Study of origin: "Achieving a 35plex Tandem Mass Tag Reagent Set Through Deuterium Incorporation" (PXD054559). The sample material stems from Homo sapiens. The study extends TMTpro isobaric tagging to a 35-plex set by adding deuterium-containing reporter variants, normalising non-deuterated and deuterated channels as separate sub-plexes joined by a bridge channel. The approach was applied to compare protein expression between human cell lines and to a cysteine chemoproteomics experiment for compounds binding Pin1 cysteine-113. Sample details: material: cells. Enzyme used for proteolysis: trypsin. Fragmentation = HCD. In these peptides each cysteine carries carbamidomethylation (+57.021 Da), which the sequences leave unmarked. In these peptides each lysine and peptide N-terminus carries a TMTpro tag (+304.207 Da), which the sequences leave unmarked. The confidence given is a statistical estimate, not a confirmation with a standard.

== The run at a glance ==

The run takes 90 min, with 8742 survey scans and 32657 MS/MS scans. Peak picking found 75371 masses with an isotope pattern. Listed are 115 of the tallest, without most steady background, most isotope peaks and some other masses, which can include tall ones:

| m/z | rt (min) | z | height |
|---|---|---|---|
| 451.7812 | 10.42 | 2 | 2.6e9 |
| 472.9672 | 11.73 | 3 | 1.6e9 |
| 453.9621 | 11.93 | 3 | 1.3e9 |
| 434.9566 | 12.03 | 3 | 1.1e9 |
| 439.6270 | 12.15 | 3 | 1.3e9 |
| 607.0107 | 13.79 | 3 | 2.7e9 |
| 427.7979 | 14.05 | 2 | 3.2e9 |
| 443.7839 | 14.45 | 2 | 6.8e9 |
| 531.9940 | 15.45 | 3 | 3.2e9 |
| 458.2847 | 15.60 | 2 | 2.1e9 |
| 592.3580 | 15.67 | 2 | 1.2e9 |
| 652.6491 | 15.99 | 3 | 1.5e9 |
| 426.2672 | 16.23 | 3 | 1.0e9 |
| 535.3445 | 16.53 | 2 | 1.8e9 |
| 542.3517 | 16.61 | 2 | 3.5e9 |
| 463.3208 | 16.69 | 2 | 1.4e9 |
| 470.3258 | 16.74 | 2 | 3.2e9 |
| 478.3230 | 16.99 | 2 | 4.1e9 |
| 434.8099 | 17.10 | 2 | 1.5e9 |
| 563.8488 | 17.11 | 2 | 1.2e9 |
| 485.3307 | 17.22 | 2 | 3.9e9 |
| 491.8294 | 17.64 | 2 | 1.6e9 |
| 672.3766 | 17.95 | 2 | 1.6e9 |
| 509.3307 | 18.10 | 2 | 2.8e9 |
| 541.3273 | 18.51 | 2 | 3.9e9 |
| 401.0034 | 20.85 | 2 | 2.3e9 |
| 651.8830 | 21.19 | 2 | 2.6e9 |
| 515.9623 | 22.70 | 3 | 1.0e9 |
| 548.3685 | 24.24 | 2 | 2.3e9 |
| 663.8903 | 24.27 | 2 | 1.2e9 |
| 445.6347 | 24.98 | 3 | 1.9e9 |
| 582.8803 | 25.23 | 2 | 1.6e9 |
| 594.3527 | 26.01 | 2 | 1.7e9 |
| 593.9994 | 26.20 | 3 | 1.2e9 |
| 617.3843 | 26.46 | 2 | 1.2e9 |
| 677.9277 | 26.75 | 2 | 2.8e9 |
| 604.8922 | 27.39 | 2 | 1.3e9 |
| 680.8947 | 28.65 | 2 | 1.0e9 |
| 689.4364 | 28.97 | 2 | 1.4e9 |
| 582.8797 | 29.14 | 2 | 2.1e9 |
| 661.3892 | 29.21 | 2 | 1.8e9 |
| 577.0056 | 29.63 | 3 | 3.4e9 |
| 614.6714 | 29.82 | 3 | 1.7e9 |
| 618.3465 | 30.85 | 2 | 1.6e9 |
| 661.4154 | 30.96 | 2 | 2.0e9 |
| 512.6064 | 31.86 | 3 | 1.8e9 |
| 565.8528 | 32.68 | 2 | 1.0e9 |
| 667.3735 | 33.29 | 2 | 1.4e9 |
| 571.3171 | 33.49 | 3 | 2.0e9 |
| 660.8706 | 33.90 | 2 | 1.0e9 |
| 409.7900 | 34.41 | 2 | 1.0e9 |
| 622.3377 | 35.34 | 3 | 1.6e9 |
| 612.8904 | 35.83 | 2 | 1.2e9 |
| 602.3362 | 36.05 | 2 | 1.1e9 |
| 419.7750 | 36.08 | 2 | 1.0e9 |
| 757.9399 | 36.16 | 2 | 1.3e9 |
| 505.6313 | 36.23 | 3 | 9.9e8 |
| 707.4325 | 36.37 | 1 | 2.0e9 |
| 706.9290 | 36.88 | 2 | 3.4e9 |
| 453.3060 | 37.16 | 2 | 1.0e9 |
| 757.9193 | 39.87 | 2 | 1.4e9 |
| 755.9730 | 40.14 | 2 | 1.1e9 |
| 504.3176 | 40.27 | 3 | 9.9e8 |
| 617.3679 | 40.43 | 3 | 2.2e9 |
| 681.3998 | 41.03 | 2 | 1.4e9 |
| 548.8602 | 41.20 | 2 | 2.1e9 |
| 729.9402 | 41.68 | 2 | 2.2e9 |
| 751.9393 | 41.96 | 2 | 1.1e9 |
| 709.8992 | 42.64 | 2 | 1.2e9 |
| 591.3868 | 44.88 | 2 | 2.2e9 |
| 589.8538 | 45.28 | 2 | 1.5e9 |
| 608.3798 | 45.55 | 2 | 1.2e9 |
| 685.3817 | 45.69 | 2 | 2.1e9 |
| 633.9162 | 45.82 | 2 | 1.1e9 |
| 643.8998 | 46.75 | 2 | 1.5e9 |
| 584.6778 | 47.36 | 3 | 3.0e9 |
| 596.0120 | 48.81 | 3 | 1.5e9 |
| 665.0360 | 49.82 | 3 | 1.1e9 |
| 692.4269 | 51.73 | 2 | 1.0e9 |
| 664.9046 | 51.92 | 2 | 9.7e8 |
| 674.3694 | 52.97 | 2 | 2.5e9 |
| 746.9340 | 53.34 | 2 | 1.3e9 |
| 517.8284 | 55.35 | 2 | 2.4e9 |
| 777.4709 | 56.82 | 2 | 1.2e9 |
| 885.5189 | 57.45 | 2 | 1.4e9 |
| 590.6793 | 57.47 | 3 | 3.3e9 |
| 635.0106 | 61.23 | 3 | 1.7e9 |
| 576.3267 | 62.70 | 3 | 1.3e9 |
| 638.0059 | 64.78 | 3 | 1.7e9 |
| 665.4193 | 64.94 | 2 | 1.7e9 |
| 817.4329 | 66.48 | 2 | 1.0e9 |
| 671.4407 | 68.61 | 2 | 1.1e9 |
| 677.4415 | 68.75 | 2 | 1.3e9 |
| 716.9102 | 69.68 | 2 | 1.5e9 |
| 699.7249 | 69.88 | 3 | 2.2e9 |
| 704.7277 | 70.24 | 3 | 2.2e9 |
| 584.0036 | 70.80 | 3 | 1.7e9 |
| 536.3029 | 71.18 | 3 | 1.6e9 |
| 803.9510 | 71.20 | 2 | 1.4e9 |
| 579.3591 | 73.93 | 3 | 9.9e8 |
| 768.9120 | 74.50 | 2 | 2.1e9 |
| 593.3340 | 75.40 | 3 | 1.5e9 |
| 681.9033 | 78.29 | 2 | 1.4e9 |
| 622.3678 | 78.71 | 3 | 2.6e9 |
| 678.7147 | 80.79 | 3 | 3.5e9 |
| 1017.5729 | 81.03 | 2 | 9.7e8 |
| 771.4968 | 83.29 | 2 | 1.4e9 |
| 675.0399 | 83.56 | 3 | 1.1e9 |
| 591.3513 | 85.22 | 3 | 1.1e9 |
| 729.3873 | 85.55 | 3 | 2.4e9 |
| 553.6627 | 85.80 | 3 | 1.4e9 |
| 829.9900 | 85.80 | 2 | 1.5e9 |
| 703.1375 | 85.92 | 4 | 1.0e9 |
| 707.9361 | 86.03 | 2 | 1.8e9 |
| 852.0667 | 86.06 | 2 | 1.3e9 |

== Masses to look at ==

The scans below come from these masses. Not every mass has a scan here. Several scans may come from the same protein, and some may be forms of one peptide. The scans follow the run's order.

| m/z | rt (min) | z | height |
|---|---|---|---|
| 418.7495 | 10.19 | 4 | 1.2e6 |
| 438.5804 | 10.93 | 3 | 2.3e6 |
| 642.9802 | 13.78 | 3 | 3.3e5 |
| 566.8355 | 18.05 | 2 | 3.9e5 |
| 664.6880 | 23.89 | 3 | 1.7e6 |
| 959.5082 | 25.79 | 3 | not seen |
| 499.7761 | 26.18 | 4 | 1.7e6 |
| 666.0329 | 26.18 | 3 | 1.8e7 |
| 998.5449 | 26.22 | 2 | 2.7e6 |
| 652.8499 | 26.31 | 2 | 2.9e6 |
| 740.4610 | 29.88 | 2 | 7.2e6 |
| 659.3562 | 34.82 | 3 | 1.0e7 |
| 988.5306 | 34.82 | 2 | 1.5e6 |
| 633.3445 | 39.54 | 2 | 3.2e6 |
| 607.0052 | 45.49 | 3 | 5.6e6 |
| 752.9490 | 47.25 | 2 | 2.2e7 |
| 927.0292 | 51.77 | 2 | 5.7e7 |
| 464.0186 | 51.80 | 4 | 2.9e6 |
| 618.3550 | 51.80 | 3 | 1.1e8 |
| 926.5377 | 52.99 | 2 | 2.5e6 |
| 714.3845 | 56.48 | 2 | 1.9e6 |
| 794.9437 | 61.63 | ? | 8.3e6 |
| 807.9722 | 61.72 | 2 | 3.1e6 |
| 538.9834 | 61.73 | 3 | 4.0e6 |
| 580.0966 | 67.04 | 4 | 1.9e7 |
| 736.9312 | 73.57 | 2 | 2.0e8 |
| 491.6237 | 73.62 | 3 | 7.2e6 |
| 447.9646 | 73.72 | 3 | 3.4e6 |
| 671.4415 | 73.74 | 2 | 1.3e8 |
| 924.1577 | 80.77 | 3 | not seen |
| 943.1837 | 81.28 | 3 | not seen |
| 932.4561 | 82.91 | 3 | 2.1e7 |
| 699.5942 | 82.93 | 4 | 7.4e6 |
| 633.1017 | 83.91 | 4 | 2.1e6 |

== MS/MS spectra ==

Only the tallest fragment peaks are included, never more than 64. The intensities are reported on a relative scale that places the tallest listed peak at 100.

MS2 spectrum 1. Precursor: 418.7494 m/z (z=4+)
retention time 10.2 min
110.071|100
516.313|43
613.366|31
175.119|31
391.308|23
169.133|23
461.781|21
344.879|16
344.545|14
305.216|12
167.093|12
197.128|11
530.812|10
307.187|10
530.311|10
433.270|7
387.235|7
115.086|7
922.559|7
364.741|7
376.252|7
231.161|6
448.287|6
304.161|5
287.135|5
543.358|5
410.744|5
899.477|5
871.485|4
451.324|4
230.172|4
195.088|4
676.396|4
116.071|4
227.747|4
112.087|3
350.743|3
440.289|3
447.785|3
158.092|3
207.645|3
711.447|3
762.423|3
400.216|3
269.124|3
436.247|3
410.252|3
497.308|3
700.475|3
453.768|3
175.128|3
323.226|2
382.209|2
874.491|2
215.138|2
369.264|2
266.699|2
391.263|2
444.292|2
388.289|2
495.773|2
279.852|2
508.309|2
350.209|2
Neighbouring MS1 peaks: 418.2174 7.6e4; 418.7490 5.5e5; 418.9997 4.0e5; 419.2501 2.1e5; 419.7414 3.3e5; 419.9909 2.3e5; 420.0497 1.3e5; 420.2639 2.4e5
Proposed peptides:
1) RVPAHGHPVIER (secure)
Source protein: Something about silencing protein 10 (UTP3, Q9NQZ2)
Peak assignments: 110.071 H immonium | 112.087 R-NH3 immonium | 158.092 y1-NH3 | 167.093 int(HG-CO) | 169.133 int(VP-CO) | 175.119 y1 | 195.088 int(HG) | 197.128 int(VP) | 231.161 b1++ | 287.135 y2-NH3 | 304.161 y2 | 305.216 intact tag | 307.187 y5++ | 364.741 b4++ | 400.216 y3-NH3 | 433.270 b5++ | 461.781 b6++ | 516.313 y4 | 530.311 b7++ | 530.812 b7++ M+1 | 543.358 b2-NH3 | 613.366 y5 | 676.396 b10-NH3++ | 711.447 b4-NH3 | 922.559 b6

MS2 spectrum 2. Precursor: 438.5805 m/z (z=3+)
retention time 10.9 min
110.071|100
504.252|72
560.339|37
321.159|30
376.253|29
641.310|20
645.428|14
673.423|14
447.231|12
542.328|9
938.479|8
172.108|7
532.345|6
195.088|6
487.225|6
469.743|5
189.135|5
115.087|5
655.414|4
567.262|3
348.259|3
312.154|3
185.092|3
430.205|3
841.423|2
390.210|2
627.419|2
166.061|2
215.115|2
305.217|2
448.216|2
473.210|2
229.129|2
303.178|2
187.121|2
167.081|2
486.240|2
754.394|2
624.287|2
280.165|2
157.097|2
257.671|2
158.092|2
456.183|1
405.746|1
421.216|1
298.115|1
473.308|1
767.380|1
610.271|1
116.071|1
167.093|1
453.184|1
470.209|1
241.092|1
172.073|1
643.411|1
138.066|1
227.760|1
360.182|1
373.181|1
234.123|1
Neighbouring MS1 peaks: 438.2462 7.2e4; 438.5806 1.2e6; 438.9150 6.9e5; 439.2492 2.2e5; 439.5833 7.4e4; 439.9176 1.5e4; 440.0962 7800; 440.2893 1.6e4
Proposed peptides:
1) APSIHGGSGGR(me) (probable)
Source protein: Keratin, type I cytoskeletal 19 (KRT19, P08727) (or a close relative)
Peak assignments: 110.071 H immonium | 157.097 int(PS-CO) | 167.081 int(PS-H2O) | 167.093 int(HG-CO) | 172.108 y1-NH3 | 185.092 int(PS) | 189.135 y1 | 195.088 int(HG) | 215.115 y5-H2O++ | 229.129 y2-NH3 | 303.178 y3 | 305.217 intact tag | 312.154 y7-H2O++ | 321.159 y7++ | 348.259 a1 | 373.181 y4-NH3 | 376.253 b1 | 390.210 y4 | 405.746 b5++ | 421.216 y9++ | 430.205 y5-NH3 | 447.231 y5 | 469.743 y10++ | 473.308 b2 | 486.240 y6-H2O | 487.225 y6-NH3 | 504.252 y6 | 532.345 a3 | 542.328 b3-H2O | 560.339 b3 | 624.287 y7-NH3 | 641.310 y7 | 645.428 a4 | 655.414 b4-H2O | 673.423 b4 | 754.394 y8 | 841.423 y9 | 938.479 y10

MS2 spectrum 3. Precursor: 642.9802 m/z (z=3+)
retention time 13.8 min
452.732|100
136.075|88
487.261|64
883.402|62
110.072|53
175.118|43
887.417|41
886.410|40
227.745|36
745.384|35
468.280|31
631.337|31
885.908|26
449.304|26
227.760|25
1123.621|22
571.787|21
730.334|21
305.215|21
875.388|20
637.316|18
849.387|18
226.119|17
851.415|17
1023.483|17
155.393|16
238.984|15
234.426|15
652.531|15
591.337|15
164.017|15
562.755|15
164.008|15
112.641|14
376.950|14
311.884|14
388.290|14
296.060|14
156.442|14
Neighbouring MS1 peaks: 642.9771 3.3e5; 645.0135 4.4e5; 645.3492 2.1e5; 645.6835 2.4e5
Proposed peptides:
1) YYNYDSSSRPQSR (favoured)
Source protein: Non-lysosomal glucosylceramidase (GBA2, Q9HCG7), if the peptide is right
Peak assignments: 136.075 Y immonium | 175.118 y1 | 226.119 int(PQ) | 305.215 intact tag | 452.732 y8++ | 468.280 b1 | 487.261 y4 | 631.337 b2 | 637.316 p-NH3+++ | 730.334 y12++ | 745.384 b3 | 887.417 y8-NH3 | 1023.483 b5

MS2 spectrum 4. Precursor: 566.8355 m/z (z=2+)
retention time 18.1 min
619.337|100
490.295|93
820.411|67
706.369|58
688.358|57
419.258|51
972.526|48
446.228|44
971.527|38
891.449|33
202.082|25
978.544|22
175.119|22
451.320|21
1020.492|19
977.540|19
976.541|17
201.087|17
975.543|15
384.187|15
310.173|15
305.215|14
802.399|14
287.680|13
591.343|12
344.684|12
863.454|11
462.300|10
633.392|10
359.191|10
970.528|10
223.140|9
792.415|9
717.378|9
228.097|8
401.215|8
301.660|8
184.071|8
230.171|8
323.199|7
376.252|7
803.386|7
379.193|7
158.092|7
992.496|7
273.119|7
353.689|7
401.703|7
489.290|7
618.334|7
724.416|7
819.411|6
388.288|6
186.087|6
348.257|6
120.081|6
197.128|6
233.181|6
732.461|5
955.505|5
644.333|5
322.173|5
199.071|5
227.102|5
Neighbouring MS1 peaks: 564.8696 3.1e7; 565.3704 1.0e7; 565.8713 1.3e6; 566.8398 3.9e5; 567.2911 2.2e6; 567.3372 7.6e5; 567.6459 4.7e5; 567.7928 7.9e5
Proposed peptides:
1) AIGSVPER (favoured)
2) VTGAVPER (outside chance)
The evidence is split between these peptides.
Source protein: Centrosomal protein of 131 kDa (CEP131, Q9UPN4), if the peptide is right
Peak assignments for the first candidate: 158.092 y1-NH3 | 175.119 y1 | 305.215 intact tag | 348.257 a1 | 376.252 b1 | 384.187 y3-NH3 | 401.215 y3 | 633.392 b4 | 644.333 y6 | 732.461 b5

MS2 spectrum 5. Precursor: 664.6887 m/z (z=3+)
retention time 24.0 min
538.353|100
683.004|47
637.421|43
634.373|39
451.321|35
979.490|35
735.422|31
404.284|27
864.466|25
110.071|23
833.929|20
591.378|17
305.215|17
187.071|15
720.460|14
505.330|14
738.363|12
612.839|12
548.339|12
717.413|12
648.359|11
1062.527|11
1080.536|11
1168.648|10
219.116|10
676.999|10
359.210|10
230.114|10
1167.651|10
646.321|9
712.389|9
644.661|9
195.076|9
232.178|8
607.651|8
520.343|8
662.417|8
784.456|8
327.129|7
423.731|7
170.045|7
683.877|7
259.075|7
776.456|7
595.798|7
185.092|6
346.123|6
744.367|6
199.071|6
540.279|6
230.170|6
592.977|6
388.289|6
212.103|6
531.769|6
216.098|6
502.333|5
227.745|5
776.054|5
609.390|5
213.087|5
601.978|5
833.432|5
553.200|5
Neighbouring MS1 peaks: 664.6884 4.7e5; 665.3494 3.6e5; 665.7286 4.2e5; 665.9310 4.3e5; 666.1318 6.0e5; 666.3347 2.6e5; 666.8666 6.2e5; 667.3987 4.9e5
Proposed peptides:
1) VTETEDTQM(ox)VSK (secure)
Source protein: Microtubule-associated tumor suppressor 1 (MTUS1, Q9ULD2)
Peak assignments: 212.103 int(TQ-H2O) | 230.114 int(TQ) | 305.215 intact tag | 346.123 int(TED) | 404.284 b1 | 451.321 y1 | 505.330 b2 | 520.343 y2-H2O | 538.353 y2 | 634.373 b3 | 637.421 y3 | 717.413 b4-H2O | 720.460 y4-CH4SO | 735.422 b4 | 744.367 y10++ | 784.456 y4 | 864.466 b5 | 979.490 b6 | 1062.527 b7-H2O | 1080.536 b7

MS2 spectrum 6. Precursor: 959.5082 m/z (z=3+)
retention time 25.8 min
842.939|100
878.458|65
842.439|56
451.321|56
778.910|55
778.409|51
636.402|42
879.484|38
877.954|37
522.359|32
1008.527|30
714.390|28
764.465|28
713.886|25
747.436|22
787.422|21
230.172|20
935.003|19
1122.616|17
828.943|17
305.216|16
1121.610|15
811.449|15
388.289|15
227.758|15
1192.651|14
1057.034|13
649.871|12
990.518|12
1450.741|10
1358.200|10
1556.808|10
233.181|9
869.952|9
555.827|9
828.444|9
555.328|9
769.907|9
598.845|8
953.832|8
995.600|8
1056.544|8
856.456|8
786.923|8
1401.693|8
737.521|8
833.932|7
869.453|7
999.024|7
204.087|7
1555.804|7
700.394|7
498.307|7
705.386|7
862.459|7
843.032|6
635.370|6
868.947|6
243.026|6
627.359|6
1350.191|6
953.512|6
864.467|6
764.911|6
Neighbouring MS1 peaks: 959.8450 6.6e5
Proposed peptides:
1) KEENSTEEQALEDQNAK isolated at M+1 (secure)
Source protein: Something about silencing protein 10 (UTP3, Q9NQZ2)
Peak assignments: 305.216 intact tag | 451.321 y1 | 498.307 b3++ | 522.359 y2 | 555.328 b4++ | 555.827 b4++ M+1 | 598.845 b5++ | 636.402 y3 | 705.386 b7-NH3++ | 713.886 b7++ | 714.390 b7++ M+1 | 737.521 b1 | 747.436 y4-NH3 | 764.465 y4 | 769.907 b8-NH3++ | 778.409 b8++ | 778.910 b8++ M+1 | 833.932 b9-NH3++ | 842.439 b9++ | 842.939 b9++ M+1 | 862.459 y5-NH3 | 868.947 b10-H2O++ | 869.453 b10-NH3++ | 869.952 b10-NH3++ M+1 | 877.954 b10++ | 878.458 b10++ M+1 | 879.484 y5 | 953.512 p-NH3+++ | 990.518 y6-H2O | 995.600 b3 | 999.024 b12++ | 1008.527 y6 | 1056.544 b13++ | 1121.610 y7 | 1122.616 y7 M+1 | 1192.651 y8 | 1555.804 b8 | 1556.808 b8 M+1

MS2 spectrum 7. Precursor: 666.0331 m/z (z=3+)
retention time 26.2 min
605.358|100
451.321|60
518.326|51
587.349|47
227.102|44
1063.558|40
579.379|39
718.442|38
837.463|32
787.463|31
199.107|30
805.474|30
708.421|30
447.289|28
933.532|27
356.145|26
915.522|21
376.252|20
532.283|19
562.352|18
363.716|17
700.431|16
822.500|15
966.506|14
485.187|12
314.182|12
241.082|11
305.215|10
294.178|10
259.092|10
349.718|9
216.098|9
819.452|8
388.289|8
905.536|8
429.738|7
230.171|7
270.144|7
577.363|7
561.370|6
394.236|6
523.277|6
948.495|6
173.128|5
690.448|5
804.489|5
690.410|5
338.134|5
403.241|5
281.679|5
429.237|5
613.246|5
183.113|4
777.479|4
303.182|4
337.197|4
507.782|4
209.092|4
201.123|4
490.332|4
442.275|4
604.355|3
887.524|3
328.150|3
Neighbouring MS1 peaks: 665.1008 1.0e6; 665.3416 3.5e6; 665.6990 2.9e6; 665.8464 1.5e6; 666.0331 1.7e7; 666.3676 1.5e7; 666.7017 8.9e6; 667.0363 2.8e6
Proposed peptides:
1) AAASLSQPEEEQK (secure)
Source protein: Protein timeless homolog (TIMELESS, Q9UNS1)
Peak assignments: 173.128 int(SL-CO) | 183.113 int(SL-H2O) | 199.107 int(PE-CO) | 201.123 int(SL) | 209.092 int(PE-H2O) | 216.098 int(SQ) | 227.102 int(PE) | 241.082 int(EE-H2O) | 259.092 int(EE) | 281.679 y2-NH3++ | 305.215 intact tag | 338.134 int(PEE-H2O) | 356.145 int(PEE) | 376.252 b1 | 447.289 b2 | 451.321 y1 | 485.187 int(PEEE) | 490.332 a3 | 518.326 b3 | 523.277 y6-H2O++ | 532.283 y6++ | 561.370 y2-H2O | 562.352 y2-NH3 | 577.363 a4 | 579.379 y2 | 587.349 b4-H2O | 605.358 b4 | 613.246 int(PEEEQ) | 690.410 y3-H2O | 690.448 a5 | 700.431 b5-H2O | 708.421 y3 | 718.442 b5 | 777.479 a6 | 787.463 b6-H2O | 805.474 b6 | 819.452 y4-H2O | 837.463 y4 | 905.536 a7 | 915.522 b7-H2O | 933.532 b7 | 948.495 y5-H2O | 966.506 y5 | 1063.558 y6

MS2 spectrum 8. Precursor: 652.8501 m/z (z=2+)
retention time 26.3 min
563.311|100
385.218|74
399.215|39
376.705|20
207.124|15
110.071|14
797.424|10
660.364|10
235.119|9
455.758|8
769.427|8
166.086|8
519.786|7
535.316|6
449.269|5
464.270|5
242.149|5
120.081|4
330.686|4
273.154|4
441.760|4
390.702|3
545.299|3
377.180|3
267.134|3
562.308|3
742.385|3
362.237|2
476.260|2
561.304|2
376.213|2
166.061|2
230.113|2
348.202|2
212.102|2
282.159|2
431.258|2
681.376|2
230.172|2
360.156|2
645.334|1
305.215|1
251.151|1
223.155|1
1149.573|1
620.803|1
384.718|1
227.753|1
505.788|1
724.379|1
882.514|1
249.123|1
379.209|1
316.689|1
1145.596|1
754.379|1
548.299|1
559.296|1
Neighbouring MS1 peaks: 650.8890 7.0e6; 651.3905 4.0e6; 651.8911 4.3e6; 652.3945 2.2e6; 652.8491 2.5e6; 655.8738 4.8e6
Proposed peptides:
1) GSNPHLQTF (secure)
Source protein: Extended synaptotagmin-1 (ESYT1, Q9BSJ8)
Peak assignments: 110.071 H immonium | 120.081 F immonium | 166.086 y1 | 207.124 int(PH-CO) | 212.102 int(NP) | 223.155 int(HL-CO) | 230.113 int(QT) | 235.119 int(PH) | 242.149 int(LQ) | 249.123 y2-H2O | 251.151 int(HL) | 267.134 y2 | 305.215 intact tag | 348.202 int(PHL) | 362.237 b1 | 377.180 y3-H2O | 379.209 int(HLQ) | 390.702 b5-NH3++ | 399.215 b5++ | 431.258 b2-H2O | 449.269 b2 | 455.758 b6++ | 476.260 int(PHLQ) | 519.786 b7++ | 535.316 a3 | 545.299 b3-H2O | 561.304 b8-H2O++ | 563.311 b3 | 645.334 y5 | 660.364 b4 | 724.379 y6-H2O | 742.385 y6 | 769.427 a5 | 797.424 b5

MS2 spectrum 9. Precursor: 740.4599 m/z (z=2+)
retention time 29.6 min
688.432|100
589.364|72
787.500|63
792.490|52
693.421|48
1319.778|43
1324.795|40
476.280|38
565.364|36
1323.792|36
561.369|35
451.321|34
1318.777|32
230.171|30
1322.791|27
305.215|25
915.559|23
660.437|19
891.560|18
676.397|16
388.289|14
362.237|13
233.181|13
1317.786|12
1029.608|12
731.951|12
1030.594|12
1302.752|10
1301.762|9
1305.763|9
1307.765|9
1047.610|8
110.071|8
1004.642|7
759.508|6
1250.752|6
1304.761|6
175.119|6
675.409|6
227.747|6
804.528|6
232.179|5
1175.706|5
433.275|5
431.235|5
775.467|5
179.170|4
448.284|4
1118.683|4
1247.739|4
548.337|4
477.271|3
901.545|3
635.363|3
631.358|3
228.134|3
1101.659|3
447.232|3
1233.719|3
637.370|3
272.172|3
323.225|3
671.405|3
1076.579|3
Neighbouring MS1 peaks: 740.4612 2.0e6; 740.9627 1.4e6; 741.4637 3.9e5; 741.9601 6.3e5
Proposed peptides:
1) GNLVVQNK (secure)
Source protein: Protein timeless homolog (TIMELESS, Q9UNS1)
Peak assignments: 228.134 int(NL) | 305.215 intact tag | 362.237 b1 | 448.284 a2 | 451.321 y1 | 476.280 b2 | 548.337 y2-NH3 | 561.369 a3 | 565.364 y2 | 589.364 b3 | 660.437 a4 | 671.405 b4-NH3 | 675.409 y3-H2O | 676.397 y3-NH3 | 688.432 b4 | 693.421 y3 | 731.951 p-NH3++ | 759.508 a5 | 775.467 y4-NH3 | 787.500 b5 | 792.490 y4 | 891.560 y5 | 915.559 b6 | 1004.642 y6 | 1029.608 b7 | 1101.659 y7-NH3 | 1118.683 y7

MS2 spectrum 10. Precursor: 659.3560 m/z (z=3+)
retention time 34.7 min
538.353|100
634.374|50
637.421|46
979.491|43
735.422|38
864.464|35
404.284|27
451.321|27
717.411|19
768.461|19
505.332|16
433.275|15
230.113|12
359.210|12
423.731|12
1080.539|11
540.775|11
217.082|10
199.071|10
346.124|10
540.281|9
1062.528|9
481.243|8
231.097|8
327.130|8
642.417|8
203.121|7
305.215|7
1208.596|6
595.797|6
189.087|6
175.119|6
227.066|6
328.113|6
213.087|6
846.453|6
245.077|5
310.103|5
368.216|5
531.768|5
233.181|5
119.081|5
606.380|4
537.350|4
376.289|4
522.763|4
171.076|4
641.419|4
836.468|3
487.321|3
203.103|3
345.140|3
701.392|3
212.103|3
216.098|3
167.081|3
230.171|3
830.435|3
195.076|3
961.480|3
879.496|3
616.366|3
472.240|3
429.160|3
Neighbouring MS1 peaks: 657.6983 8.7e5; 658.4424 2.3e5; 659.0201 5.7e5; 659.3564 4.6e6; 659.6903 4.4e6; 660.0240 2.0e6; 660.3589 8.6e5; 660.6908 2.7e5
Compared with scan 5, the neutral mass is about 16.00 Da lighter. Shared peaks include that scan's b3, b4, b5, b6, b7, y1, y2 and y3. Shifted by that mass: that scan's y4 to 768.461.
Proposed peptides:
1) VTETEDTQMVSK (secure)
Source protein: Microtubule-associated tumor suppressor 1 (MTUS1, Q9ULD2)
Peak assignments: 189.087 int(DT-CO) | 199.071 int(DT-H2O) | 203.103 int(TE-CO) | 212.103 int(TQ-H2O) | 213.087 int(TE-H2O) | 217.082 int(DT) | 227.066 int(ED-H2O) | 230.113 int(TQ) | 231.097 int(TE) | 245.077 int(ED) | 305.215 intact tag | 327.130 int(DTQ-H2O) | 328.113 int(TED-H2O) | 345.140 int(DTQ) | 346.124 int(TED) | 376.289 a1 | 404.284 b1 | 451.321 y1 | 487.321 b2-H2O | 505.332 b2 | 538.353 y2 | 606.380 a3 | 616.366 b3-H2O | 634.374 b3 | 637.421 y3 | 717.411 b4-H2O | 735.422 b4 | 768.461 y4 | 836.468 a5 | 846.453 b5-H2O | 864.464 b5 | 879.496 y5-NH3 | 961.480 b6-H2O | 979.491 b6 | 1062.528 b7-H2O | 1080.539 b7 | 1208.596 b8

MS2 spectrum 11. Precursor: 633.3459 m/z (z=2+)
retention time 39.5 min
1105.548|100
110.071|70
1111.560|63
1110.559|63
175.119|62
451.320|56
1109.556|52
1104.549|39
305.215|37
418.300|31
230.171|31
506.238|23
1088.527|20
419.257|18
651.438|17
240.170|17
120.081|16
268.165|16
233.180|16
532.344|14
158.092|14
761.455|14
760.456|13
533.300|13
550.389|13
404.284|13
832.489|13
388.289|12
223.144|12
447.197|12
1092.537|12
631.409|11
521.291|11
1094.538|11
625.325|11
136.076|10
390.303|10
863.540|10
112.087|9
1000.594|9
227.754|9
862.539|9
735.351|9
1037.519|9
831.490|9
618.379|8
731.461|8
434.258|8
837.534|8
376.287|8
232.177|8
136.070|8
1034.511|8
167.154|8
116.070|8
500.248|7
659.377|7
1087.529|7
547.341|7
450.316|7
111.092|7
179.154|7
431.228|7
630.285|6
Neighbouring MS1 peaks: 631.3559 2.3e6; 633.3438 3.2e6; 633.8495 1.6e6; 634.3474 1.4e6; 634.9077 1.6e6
Proposed peptides:
1) NIVEAMER (favoured)
Source protein: Peptidyl-prolyl cis-trans isomerase A (PPIA, P62937), if the peptide is right
Peak assignments: 112.087 R-NH3 immonium | 158.092 y1-NH3 | 175.119 y1 | 305.215 intact tag | 419.257 b1 | 506.238 y4 | 532.344 b2 | 631.409 b3 | 760.456 b4 | 831.490 b5

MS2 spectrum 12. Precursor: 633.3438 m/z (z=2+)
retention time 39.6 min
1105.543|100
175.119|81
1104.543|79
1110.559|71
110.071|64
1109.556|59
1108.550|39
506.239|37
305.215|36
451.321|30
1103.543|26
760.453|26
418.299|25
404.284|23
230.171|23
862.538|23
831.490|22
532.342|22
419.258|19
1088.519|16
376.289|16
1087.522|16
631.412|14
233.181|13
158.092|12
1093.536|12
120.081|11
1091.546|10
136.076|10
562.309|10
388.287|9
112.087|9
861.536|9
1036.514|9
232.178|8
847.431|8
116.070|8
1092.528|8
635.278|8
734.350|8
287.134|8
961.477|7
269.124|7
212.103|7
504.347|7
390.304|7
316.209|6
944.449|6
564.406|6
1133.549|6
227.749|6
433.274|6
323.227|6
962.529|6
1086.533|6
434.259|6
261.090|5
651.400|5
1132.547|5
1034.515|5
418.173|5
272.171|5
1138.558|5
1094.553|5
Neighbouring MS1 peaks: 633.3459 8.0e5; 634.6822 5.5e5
Proposed peptides:
1) NIVEAMER (secure)
Source protein: Peptidyl-prolyl cis-trans isomerase A (PPIA, P62937)
Peak assignments: 112.087 R-NH3 immonium | 158.092 y1-NH3 | 175.119 y1 | 287.134 y2-NH3 | 305.215 intact tag | 418.173 y3-NH3 | 419.258 b1 | 504.347 a2 | 506.239 y4 | 532.342 b2 | 631.412 b3 | 635.278 y5 | 734.350 y6 | 760.453 b4 | 831.490 b5 | 847.431 y7 | 962.529 b6

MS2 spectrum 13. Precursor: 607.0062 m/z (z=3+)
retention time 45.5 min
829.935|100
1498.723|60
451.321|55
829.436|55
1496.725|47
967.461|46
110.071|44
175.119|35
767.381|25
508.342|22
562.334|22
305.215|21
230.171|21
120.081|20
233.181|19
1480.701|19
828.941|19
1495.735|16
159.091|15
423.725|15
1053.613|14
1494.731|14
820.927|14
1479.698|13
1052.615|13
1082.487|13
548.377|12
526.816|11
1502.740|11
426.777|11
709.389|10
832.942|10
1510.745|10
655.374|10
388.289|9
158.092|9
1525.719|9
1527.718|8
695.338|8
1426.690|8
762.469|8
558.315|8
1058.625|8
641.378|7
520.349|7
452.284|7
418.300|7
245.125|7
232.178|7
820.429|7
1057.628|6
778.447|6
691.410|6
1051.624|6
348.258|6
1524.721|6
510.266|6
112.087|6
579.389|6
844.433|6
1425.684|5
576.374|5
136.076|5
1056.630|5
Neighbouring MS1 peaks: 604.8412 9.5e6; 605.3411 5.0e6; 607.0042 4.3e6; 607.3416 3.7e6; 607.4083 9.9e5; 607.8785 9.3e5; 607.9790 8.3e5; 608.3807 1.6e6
Proposed peptides:
1) KDAEAWFTSR (secure)
Source protein: Keratin, type I cytoskeletal 19 (KRT19, P08727) (or a close relative)
Peak assignments: 112.087 R-NH3 immonium | 120.081 F immonium | 158.092 y1-NH3 | 159.091 W immonium | 175.119 y1 | 245.125 y2-NH3 | 305.215 intact tag | 426.777 b2++ | 510.266 y4 | 526.816 b4++ | 562.334 b5++ | 655.374 b6++ | 767.381 y6 | 967.461 y8 | 1052.615 b4 | 1053.613 b4 M+1 | 1082.487 y9

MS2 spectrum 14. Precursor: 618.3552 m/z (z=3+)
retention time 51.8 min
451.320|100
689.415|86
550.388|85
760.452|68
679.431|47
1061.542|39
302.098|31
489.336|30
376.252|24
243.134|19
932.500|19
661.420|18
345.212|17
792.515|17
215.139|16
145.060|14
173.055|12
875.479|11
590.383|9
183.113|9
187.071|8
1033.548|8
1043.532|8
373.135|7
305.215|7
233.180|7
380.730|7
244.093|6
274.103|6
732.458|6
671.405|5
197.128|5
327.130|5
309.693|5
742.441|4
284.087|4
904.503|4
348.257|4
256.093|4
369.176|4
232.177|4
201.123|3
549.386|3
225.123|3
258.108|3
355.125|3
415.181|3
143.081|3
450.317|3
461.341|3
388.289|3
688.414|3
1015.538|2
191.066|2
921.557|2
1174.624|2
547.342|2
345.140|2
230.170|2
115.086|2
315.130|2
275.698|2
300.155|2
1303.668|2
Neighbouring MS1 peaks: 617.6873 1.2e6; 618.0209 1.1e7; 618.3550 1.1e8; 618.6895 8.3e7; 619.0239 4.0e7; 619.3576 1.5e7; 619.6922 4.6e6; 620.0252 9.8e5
Proposed peptides:
1) ALEAAN(deam)GELEVK (secure)
Source protein: Keratin, type I cytoskeletal 19 (KRT19, P08727) (or a close relative)
Peak assignments: 115.086 int(AA-CO) | 143.081 int(AA) | 145.060 int(N(deam)G-CO) | 173.055 int(N(deam)G) | 187.071 int(AN(deam)) | 215.139 int(LE-CO) | 225.123 int(LE-H2O) | 243.134 int(LE) | 244.093 int(AN(deam)G) | 258.108 int(AAN(deam)) | 275.698 y2++ | 284.087 int(N(deam)GE-H2O) | 300.155 int(GEL) | 302.098 int(N(deam)GE) | 305.215 intact tag | 315.130 int(AAN(deam)G) | 348.257 a1 | 373.135 int(AN(deam)GE) | 376.252 b1 | 415.181 int(N(deam)GEL) | 451.320 y1 | 461.341 a2 | 489.336 b2 | 550.388 y2 | 590.383 a3 | 661.420 y3-H2O | 671.405 b4-H2O | 679.431 y3 | 689.415 b4 | 732.458 a5 | 742.441 b5-H2O | 760.452 b5 | 792.515 y4 | 875.479 b6 | 904.503 a7 | 921.557 y5 | 932.500 b7 | 1033.548 a8 | 1043.532 b8-H2O | 1061.542 b8 | 1174.624 b9 | 1303.668 b10

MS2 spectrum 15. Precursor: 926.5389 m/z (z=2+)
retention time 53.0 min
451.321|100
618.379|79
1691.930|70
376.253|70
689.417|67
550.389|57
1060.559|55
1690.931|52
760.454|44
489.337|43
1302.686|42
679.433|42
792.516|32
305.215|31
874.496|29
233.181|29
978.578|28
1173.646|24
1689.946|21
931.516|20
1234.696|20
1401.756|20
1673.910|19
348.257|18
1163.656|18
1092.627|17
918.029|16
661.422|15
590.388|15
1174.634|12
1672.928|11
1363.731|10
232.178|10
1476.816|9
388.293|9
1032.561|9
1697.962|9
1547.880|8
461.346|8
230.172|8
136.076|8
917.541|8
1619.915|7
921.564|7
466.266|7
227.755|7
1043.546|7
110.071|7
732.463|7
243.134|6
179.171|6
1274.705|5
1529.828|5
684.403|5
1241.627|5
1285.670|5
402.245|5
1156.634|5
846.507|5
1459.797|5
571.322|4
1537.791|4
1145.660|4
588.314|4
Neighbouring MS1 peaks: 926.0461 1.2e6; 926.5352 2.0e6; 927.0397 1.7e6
Compared with scan 14, the neutral mass is about 0.98 Da lighter. Recurring here: that scan's b2, b4, b5, y1, y2, y3, y4 and y5. Moved by the same mass: that scan's b6 to 874.496, b7 to 931.516, b8 to 1060.559, b9 to 1173.646, b10 to 1302.686.
Proposed peptides:
1) ALEAANGELEVK (secure)
Source protein: Keratin, type I cytoskeletal 19 (KRT19, P08727) (or a close relative)
Peak assignments: 243.134 int(LE) | 305.215 intact tag | 348.257 a1 | 376.253 b1 | 451.321 y1 | 461.346 a2 | 489.337 b2 | 550.389 y2 | 590.388 a3 | 618.379 b3 | 661.422 y3-H2O | 679.433 y3 | 689.417 b4 | 732.463 a5 | 760.454 b5 | 792.516 y4 | 846.507 a6 | 874.496 b6 | 917.541 p-H2O++ | 918.029 p-NH3++ | 921.564 y5 | 931.516 b7 | 978.578 y6 | 1032.561 a8 | 1060.559 b8 | 1092.627 y7 | 1145.660 y8-H2O | 1163.656 y8 | 1173.646 b9 | 1234.696 y9 | 1285.670 b10-NH3 | 1302.686 b10 | 1363.731 y10 | 1401.756 b11 | 1459.797 y11-NH3 | 1476.816 y11

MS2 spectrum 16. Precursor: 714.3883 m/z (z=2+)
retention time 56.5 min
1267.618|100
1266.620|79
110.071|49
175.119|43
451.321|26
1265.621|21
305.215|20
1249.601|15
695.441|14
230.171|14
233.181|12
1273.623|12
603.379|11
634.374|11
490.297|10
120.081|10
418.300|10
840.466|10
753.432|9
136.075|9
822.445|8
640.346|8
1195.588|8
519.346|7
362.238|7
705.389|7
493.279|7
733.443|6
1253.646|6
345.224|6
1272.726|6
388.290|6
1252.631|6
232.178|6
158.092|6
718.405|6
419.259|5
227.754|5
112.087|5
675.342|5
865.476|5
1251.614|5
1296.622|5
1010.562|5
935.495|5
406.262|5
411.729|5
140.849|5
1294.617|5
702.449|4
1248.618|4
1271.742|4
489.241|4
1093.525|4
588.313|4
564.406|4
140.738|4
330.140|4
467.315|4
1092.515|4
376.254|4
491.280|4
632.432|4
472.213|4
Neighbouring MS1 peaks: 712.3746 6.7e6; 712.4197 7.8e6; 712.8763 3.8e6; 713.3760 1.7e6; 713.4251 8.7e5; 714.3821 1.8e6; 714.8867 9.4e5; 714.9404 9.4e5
Proposed peptides:
1) GMFLSVAAGDR (secure)
Source protein: Sushi domain-containing protein 2 (SUSD2, Q9UGT4)
Peak assignments: 112.087 R-NH3 immonium | 120.081 F immonium | 158.092 y1-NH3 | 175.119 y1 | 305.215 intact tag | 330.140 y3-NH3 | 362.238 b1 | 472.213 y5-NH3 | 489.241 y5 | 493.279 b2 | 588.313 y6 | 640.346 b3 | 675.342 y7 | 705.389 p-H2O++ | 753.432 b4 | 822.445 b5-H2O | 840.466 b5 | 935.495 y9 | 1010.562 b7 | 1253.646 b10

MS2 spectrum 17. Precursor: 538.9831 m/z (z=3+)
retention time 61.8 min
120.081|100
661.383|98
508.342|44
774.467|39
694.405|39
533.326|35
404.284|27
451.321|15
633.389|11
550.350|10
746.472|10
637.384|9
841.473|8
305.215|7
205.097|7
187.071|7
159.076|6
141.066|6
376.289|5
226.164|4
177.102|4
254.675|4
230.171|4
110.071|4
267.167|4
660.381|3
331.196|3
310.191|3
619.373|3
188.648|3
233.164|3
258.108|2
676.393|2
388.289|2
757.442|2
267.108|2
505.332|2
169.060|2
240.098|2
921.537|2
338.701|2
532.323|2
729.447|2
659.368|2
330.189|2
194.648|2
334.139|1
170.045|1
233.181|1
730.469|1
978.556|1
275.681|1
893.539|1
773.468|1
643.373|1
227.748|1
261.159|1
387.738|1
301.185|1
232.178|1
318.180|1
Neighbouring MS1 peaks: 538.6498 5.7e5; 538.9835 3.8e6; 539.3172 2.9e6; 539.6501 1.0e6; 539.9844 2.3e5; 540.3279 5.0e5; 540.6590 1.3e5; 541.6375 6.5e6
Proposed peptides:
1) VEQLFGEGK (secure)
Source protein: Lysine-specific demethylase 5A (KDM5A, P29375)
Peak assignments: 120.081 F immonium | 159.076 int(GE-CO) | 169.060 int(GE-H2O) | 177.102 int(FG-CO) | 187.071 int(GE) | 205.097 int(FG) | 226.164 y1++ | 233.164 int(LF-CO) | 240.098 int(EQ-H2O) | 254.675 y2++ | 258.108 int(EQ) | 261.159 int(LF) | 305.215 intact tag | 310.191 y3-H2O++ | 318.180 int(LFG) | 334.139 int(FGE) | 338.701 y4-H2O++ | 376.289 a1 | 404.284 b1 | 451.321 y1 | 505.332 a2 | 508.342 y2 | 533.326 b2 | 619.373 y3-H2O | 633.389 a3 | 637.384 y3 | 643.373 b3-H2O | 661.383 b3 | 676.393 y4-H2O | 694.405 y4 | 746.472 a4 | 757.442 b4-NH3 | 774.467 b4 | 841.473 y5 | 893.539 a5 | 921.537 b5 | 978.556 b6

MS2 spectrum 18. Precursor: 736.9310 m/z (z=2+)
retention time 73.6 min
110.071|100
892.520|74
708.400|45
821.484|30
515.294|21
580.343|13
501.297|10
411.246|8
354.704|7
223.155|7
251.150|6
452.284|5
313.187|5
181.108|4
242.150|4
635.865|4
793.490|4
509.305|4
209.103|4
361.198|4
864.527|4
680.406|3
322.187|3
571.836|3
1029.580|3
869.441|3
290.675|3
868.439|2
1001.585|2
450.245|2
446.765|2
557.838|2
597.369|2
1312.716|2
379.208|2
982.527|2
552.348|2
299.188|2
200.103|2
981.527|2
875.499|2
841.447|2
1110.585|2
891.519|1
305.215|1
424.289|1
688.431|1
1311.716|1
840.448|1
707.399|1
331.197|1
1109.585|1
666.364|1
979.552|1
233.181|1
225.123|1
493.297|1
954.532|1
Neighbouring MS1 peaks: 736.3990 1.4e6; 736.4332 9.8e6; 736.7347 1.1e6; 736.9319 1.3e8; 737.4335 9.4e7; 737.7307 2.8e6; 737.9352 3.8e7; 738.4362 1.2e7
Proposed peptides:
1) FGAQLAHIQAL (secure)
Source protein: Keratin, type I cytoskeletal 19 (KRT19, P08727) (or a close relative)
Peak assignments: 110.071 H immonium | 181.108 int(AH-CO) | 200.103 int(AQ) | 209.103 int(AH) | 223.155 int(HI-CO) | 242.150 int(QL) | 251.150 int(HI) | 305.215 intact tag | 313.187 y3-H2O | 322.187 int(LAH) | 331.197 y3 | 379.208 int(HIQ) | 424.289 a1 | 450.245 int(QLAH) | 452.284 b1 | 509.305 b2 | 515.294 b7++ | 552.348 a3 | 571.836 b8++ | 580.343 b3 | 635.865 b9++ | 680.406 a4 | 708.400 b4 | 793.490 a5 | 821.484 b5 | 864.527 a6 | 875.499 b6-NH3 | 892.520 b6 | 1001.585 a7 | 1029.580 b7

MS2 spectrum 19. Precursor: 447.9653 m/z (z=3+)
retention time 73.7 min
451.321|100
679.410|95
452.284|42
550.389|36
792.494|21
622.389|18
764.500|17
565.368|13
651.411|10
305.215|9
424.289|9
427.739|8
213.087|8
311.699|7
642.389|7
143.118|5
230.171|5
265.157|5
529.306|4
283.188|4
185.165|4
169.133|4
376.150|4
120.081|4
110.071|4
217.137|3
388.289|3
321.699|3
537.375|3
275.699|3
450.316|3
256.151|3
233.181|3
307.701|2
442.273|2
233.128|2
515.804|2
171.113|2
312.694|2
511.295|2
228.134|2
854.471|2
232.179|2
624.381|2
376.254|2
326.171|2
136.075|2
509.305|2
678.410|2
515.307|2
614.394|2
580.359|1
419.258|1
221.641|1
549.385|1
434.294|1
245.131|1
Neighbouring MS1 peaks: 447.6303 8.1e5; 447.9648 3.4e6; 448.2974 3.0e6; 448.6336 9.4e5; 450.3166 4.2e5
Proposed peptides:
1) FLGGLVK (secure)
Source protein: Extended synaptotagmin-1 (ESYT1, Q9BSJ8)
Peak assignments: 120.081 F immonium | 143.118 int(LG-CO) | 171.113 int(LG) | 228.134 int(LGG) | 275.699 y2++ | 305.215 intact tag | 424.289 a1 | 434.294 y1-NH3 | 451.321 y1 | 452.284 b1 | 537.375 a2 | 550.389 y2 | 565.368 b2 | 622.389 b3 | 651.411 a4 | 679.410 b4 | 764.500 a5 | 792.494 b5

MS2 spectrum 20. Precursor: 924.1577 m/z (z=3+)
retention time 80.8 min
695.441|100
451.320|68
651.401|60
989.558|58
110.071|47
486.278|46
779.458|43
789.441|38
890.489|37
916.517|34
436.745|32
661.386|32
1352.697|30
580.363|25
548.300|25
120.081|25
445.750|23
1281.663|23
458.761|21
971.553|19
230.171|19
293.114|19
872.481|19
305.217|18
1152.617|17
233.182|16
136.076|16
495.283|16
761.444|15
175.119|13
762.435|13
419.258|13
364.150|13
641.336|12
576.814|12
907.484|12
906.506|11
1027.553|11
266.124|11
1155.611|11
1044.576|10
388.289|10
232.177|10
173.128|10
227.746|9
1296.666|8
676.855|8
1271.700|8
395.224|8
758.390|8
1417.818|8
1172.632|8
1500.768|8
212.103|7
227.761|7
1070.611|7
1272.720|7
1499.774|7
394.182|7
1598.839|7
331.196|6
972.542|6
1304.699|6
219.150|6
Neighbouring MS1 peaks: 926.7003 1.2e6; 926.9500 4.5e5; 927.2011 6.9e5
Proposed peptides:
1) NELQTVYEAFVQQHQAEK (secure)
Source protein: Microtubule-associated tumor suppressor 1 (MTUS1, Q9ULD2)
Peak assignments: 110.071 H immonium | 120.081 F immonium | 136.076 Y immonium | 266.124 int(QH) | 293.114 int(YE) | 305.217 intact tag | 364.150 int(YEA) | 394.182 int(QQH) | 419.258 b1 | 451.320 y1 | 458.761 y5++ | 548.300 b2 | 580.363 y2 | 651.401 y3 | 661.386 b3 | 761.444 y4-H2O | 762.435 y4-NH3 | 779.458 y4 | 789.441 b4 | 872.481 b5-H2O | 890.489 b5 | 916.517 y5 | 971.553 b6-H2O | 989.558 b6 | 1027.553 y6-NH3 | 1044.576 y6 | 1152.617 b7 | 1155.611 y7-NH3 | 1172.632 y7 | 1271.700 y8 | 1281.663 b8 | 1352.697 b9 | 1499.774 b10 | 1500.768 b10 M+1 | 1598.839 b11

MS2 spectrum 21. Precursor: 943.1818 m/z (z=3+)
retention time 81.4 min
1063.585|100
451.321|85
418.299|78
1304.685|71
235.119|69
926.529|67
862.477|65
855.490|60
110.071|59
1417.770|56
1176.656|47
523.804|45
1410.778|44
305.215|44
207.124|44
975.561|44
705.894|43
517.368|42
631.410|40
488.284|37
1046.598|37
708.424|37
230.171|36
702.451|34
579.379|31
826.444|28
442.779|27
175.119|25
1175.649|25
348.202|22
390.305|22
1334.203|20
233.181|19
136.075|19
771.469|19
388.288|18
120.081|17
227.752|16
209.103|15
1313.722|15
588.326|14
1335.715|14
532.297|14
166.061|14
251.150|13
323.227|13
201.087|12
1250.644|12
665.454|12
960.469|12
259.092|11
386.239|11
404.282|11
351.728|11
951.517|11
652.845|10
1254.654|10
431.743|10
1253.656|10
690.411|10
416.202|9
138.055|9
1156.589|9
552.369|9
Proposed peptides:
1) LVNACLAEELPHIHAFEQK (secure)
Source protein: BolA-like protein 2 (BOLA2, Q9H3K6)
Peak assignments: 110.071 H immonium | 120.081 F immonium | 201.087 int(AE) | 207.124 int(PH-CO) | 209.103 int(HA) | 235.119 int(PH) | 251.150 int(HI) | 259.092 int(EE) | 305.215 intact tag | 348.202 int(LPH) | 390.305 a1 | 418.299 b1 | 451.321 y1 | 517.368 b2 | 532.297 y6++ | 579.379 y2 | 631.410 b3 | 690.411 y3-H2O | 702.451 b4 | 705.894 y9++ | 708.424 y3 | 826.444 b12++ | 855.490 y4 | 862.477 b5 | 926.529 y5 | 951.517 b14++ | 975.561 b6 | 1046.598 b7 | 1063.585 y6 | 1175.649 b8 | 1304.685 b9 | 1313.722 y8 | 1410.778 y9 | 1417.770 b10

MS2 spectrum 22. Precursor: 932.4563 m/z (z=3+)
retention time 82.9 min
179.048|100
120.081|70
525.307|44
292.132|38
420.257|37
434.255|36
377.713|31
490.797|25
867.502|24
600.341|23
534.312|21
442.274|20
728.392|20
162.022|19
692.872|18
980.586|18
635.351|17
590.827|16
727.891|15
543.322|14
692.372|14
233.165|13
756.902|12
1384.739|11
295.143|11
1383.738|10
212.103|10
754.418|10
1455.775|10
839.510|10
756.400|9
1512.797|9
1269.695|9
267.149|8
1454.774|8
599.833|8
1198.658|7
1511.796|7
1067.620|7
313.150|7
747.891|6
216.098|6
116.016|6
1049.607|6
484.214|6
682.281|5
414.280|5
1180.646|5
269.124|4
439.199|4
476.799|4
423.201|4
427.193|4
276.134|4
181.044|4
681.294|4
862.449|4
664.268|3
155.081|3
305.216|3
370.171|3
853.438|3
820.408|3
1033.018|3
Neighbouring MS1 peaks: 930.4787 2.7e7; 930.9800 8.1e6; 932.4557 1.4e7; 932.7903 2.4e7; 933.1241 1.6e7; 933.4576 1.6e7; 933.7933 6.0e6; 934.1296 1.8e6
Proposed peptides:
1) HTGPGILSMANAGPNTNGSQFFIC (secure)
Source protein: Peptidyl-prolyl cis-trans isomerase A (PPIA, P62937)
Peak assignments: 120.081 F immonium | 155.081 int(GP) | 179.048 y1 | 212.103 int(PN) | 216.098 int(NT) | 267.149 int(FF-CO) | 269.124 int(GPN) | 276.134 int(QF) | 292.132 y2 | 295.143 int(FF) | 305.216 intact tag | 313.150 int(PNT) | 370.171 int(GPNT) | 377.713 b5++ | 414.280 a1 | 423.201 int(QFF) | 427.193 int(PNTN) | 434.255 b6++ | 439.199 y3 | 442.274 b1 | 484.214 int(PNTNG) | 490.797 b7++ | 525.307 b2-H2O | 534.312 b8++ | 543.322 b2 | 590.827 b9-H2O++ | 599.833 b9++ | 600.341 b3 | 635.351 b10++ | 692.372 b11++ | 692.872 b11++ M+1 | 727.891 b12++ | 728.392 b12++ M+1 | 747.891 b13-NH3++ | 754.418 b5 | 756.400 b13++ | 756.902 b13++ M+1 | 839.510 a6 | 853.438 b15-NH3++ | 867.502 b6 | 980.586 b7 | 1033.018 b19-NH3++ | 1049.607 b8-H2O | 1067.620 b8 | 1180.646 b9-H2O | 1198.658 b9 | 1269.695 b10 | 1383.738 b11 | 1384.739 b11 M+1 | 1454.774 b12 | 1455.775 b12 M+1 | 1511.796 b13 | 1512.797 b13 M+1

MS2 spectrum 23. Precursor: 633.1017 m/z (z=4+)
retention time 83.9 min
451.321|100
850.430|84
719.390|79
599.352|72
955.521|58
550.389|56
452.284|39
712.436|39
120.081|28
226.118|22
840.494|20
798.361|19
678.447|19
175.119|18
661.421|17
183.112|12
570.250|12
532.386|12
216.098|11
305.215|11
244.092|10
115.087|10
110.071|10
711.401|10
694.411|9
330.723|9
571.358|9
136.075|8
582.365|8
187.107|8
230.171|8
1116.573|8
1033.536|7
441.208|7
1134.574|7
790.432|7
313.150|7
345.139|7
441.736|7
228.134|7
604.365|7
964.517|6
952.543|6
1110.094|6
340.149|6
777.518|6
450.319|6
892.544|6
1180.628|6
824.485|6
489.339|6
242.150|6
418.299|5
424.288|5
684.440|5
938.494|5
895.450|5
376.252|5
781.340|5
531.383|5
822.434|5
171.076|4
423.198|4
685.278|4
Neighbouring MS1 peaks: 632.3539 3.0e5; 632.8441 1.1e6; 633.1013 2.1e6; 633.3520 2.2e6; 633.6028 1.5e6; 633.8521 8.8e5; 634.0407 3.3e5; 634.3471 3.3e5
Proposed peptides:
1) FFLQDPQSQELDVQVK (secure)
Source protein: Extended synaptotagmin-1 (ESYT1, Q9BSJ8)
Peak assignments: 120.081 F immonium | 216.098 int(QS) | 226.118 int(PQ) | 228.134 int(VQ) | 242.150 int(LQ) | 244.092 int(QD) | 305.215 intact tag | 313.150 int(PQS) | 345.139 int(SQE) | 424.288 a1 | 441.208 int(PQSQ) | 451.321 y1 | 452.284 b1 | 550.389 y2 | 570.250 int(PQSQE) | 571.358 a2 | 599.352 b2 | 661.421 y3-NH3 | 678.447 y3 | 684.440 a3 | 712.436 b3 | 777.518 y4 | 840.494 b4 | 892.544 y5 | 938.494 b5-NH3 | 955.521 b5 | 1180.628 b7

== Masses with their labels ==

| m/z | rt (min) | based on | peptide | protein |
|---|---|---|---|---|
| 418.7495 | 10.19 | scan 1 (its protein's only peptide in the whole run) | RVPAHGHPVIER | UTP3 (rests on one peptide) |
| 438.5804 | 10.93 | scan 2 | APSIHGGSGGR(me) | KRT19 (or a close relative) |
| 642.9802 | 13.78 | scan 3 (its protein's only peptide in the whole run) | YYNYDSSSRPQSR (uncertain) | GBA2, if the peptide is right (rests on one peptide) |
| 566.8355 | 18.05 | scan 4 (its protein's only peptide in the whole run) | AIGSVPER (uncertain) | CEP131, if the peptide is right (rests on one peptide) |
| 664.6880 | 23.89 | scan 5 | VTETEDTQM(ox)VSK | MTUS1 |
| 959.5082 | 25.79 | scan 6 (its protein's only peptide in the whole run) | KEENSTEEQALEDQNAK isolated at M+1 | UTP3 (rests on one peptide) |
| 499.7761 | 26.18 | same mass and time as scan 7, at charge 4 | AAASLSQPEEEQK | TIMELESS |
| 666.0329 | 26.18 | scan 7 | AAASLSQPEEEQK | TIMELESS |
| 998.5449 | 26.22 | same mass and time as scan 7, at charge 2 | AAASLSQPEEEQK | TIMELESS |
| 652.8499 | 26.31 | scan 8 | GSNPHLQTF | ESYT1 |
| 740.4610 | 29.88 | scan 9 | GNLVVQNK | TIMELESS |
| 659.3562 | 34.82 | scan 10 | VTETEDTQMVSK | MTUS1 |
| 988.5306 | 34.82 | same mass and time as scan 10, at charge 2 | VTETEDTQMVSK | MTUS1 |
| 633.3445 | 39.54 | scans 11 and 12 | NIVEAMER | PPIA |
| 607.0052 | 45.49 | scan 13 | KDAEAWFTSR | KRT19 (or a close relative) |
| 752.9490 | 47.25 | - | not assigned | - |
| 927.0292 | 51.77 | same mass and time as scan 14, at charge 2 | ALEAAN(deam)GELEVK | KRT19 (or a close relative) |
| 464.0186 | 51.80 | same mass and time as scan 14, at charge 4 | ALEAAN(deam)GELEVK | KRT19 (or a close relative) |
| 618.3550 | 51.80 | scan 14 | ALEAAN(deam)GELEVK | KRT19 (or a close relative) |
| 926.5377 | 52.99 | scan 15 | ALEAANGELEVK | KRT19 (or a close relative) |
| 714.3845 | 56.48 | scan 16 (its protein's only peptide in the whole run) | GMFLSVAAGDR | SUSD2 (rests on one peptide) |
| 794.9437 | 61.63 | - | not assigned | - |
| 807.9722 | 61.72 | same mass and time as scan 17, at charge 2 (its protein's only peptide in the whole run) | VEQLFGEGK | KDM5A (rests on one peptide) |
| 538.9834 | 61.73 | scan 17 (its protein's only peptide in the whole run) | VEQLFGEGK | KDM5A (rests on one peptide) |
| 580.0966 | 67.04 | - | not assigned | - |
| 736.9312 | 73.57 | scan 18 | FGAQLAHIQAL | KRT19 (or a close relative) |
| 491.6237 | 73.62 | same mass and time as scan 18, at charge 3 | FGAQLAHIQAL | KRT19 (or a close relative) |
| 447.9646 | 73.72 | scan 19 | FLGGLVK | ESYT1 |
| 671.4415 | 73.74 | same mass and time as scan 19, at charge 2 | FLGGLVK | ESYT1 |
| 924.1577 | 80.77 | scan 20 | NELQTVYEAFVQQHQAEK | MTUS1 |
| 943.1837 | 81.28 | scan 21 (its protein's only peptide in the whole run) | LVNACLAEELPHIHAFEQK | BOLA2 (rests on one peptide) |
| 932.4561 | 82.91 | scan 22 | HTGPGILSMANAGPNTNGSQFFIC | PPIA |
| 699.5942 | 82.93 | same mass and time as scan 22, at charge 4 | HTGPGILSMANAGPNTNGSQFFIC | PPIA |
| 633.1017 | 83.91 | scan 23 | FFLQDPQSQELDVQVK | ESYT1 |

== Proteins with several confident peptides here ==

- Scans 1 and 6: 2 peptides of Something about silencing protein 10 (UTP3, Q9NQZ2). These scans cover residues 289-300 and 392-408 of its 479 residues.
- Scans 2, 13, 14, 15 and 18: 4 peptides of Keratin, type I cytoskeletal 19 (KRT19, P08727). These scans cover residues 33-43, 100-111, 265-274 and 331-341 of its 400 residues.
- Scans 5, 10 and 20: 2 peptides of Microtubule-associated tumor suppressor 1 (MTUS1, Q9ULD2). These scans cover residues 371-382 and 983-1000 of its 1270 residues.
- Scans 7 and 9: 2 peptides of Protein timeless homolog (TIMELESS, Q9UNS1). These scans cover residues 521-528 and 1094-1106 of its 1208 residues.
- Scans 8, 19 and 23: 3 peptides of Extended synaptotagmin-1 (ESYT1, Q9BSJ8). These scans cover residues 171-179, 531-546 and 665-671 of its 1104 residues.
- Scans 12 and 22: 2 peptides of Peptidyl-prolyl cis-trans isomerase A (PPIA, P62937). These scans cover residues 92-115 and 137-144 of its 165 residues. Scan 11 may belong here too.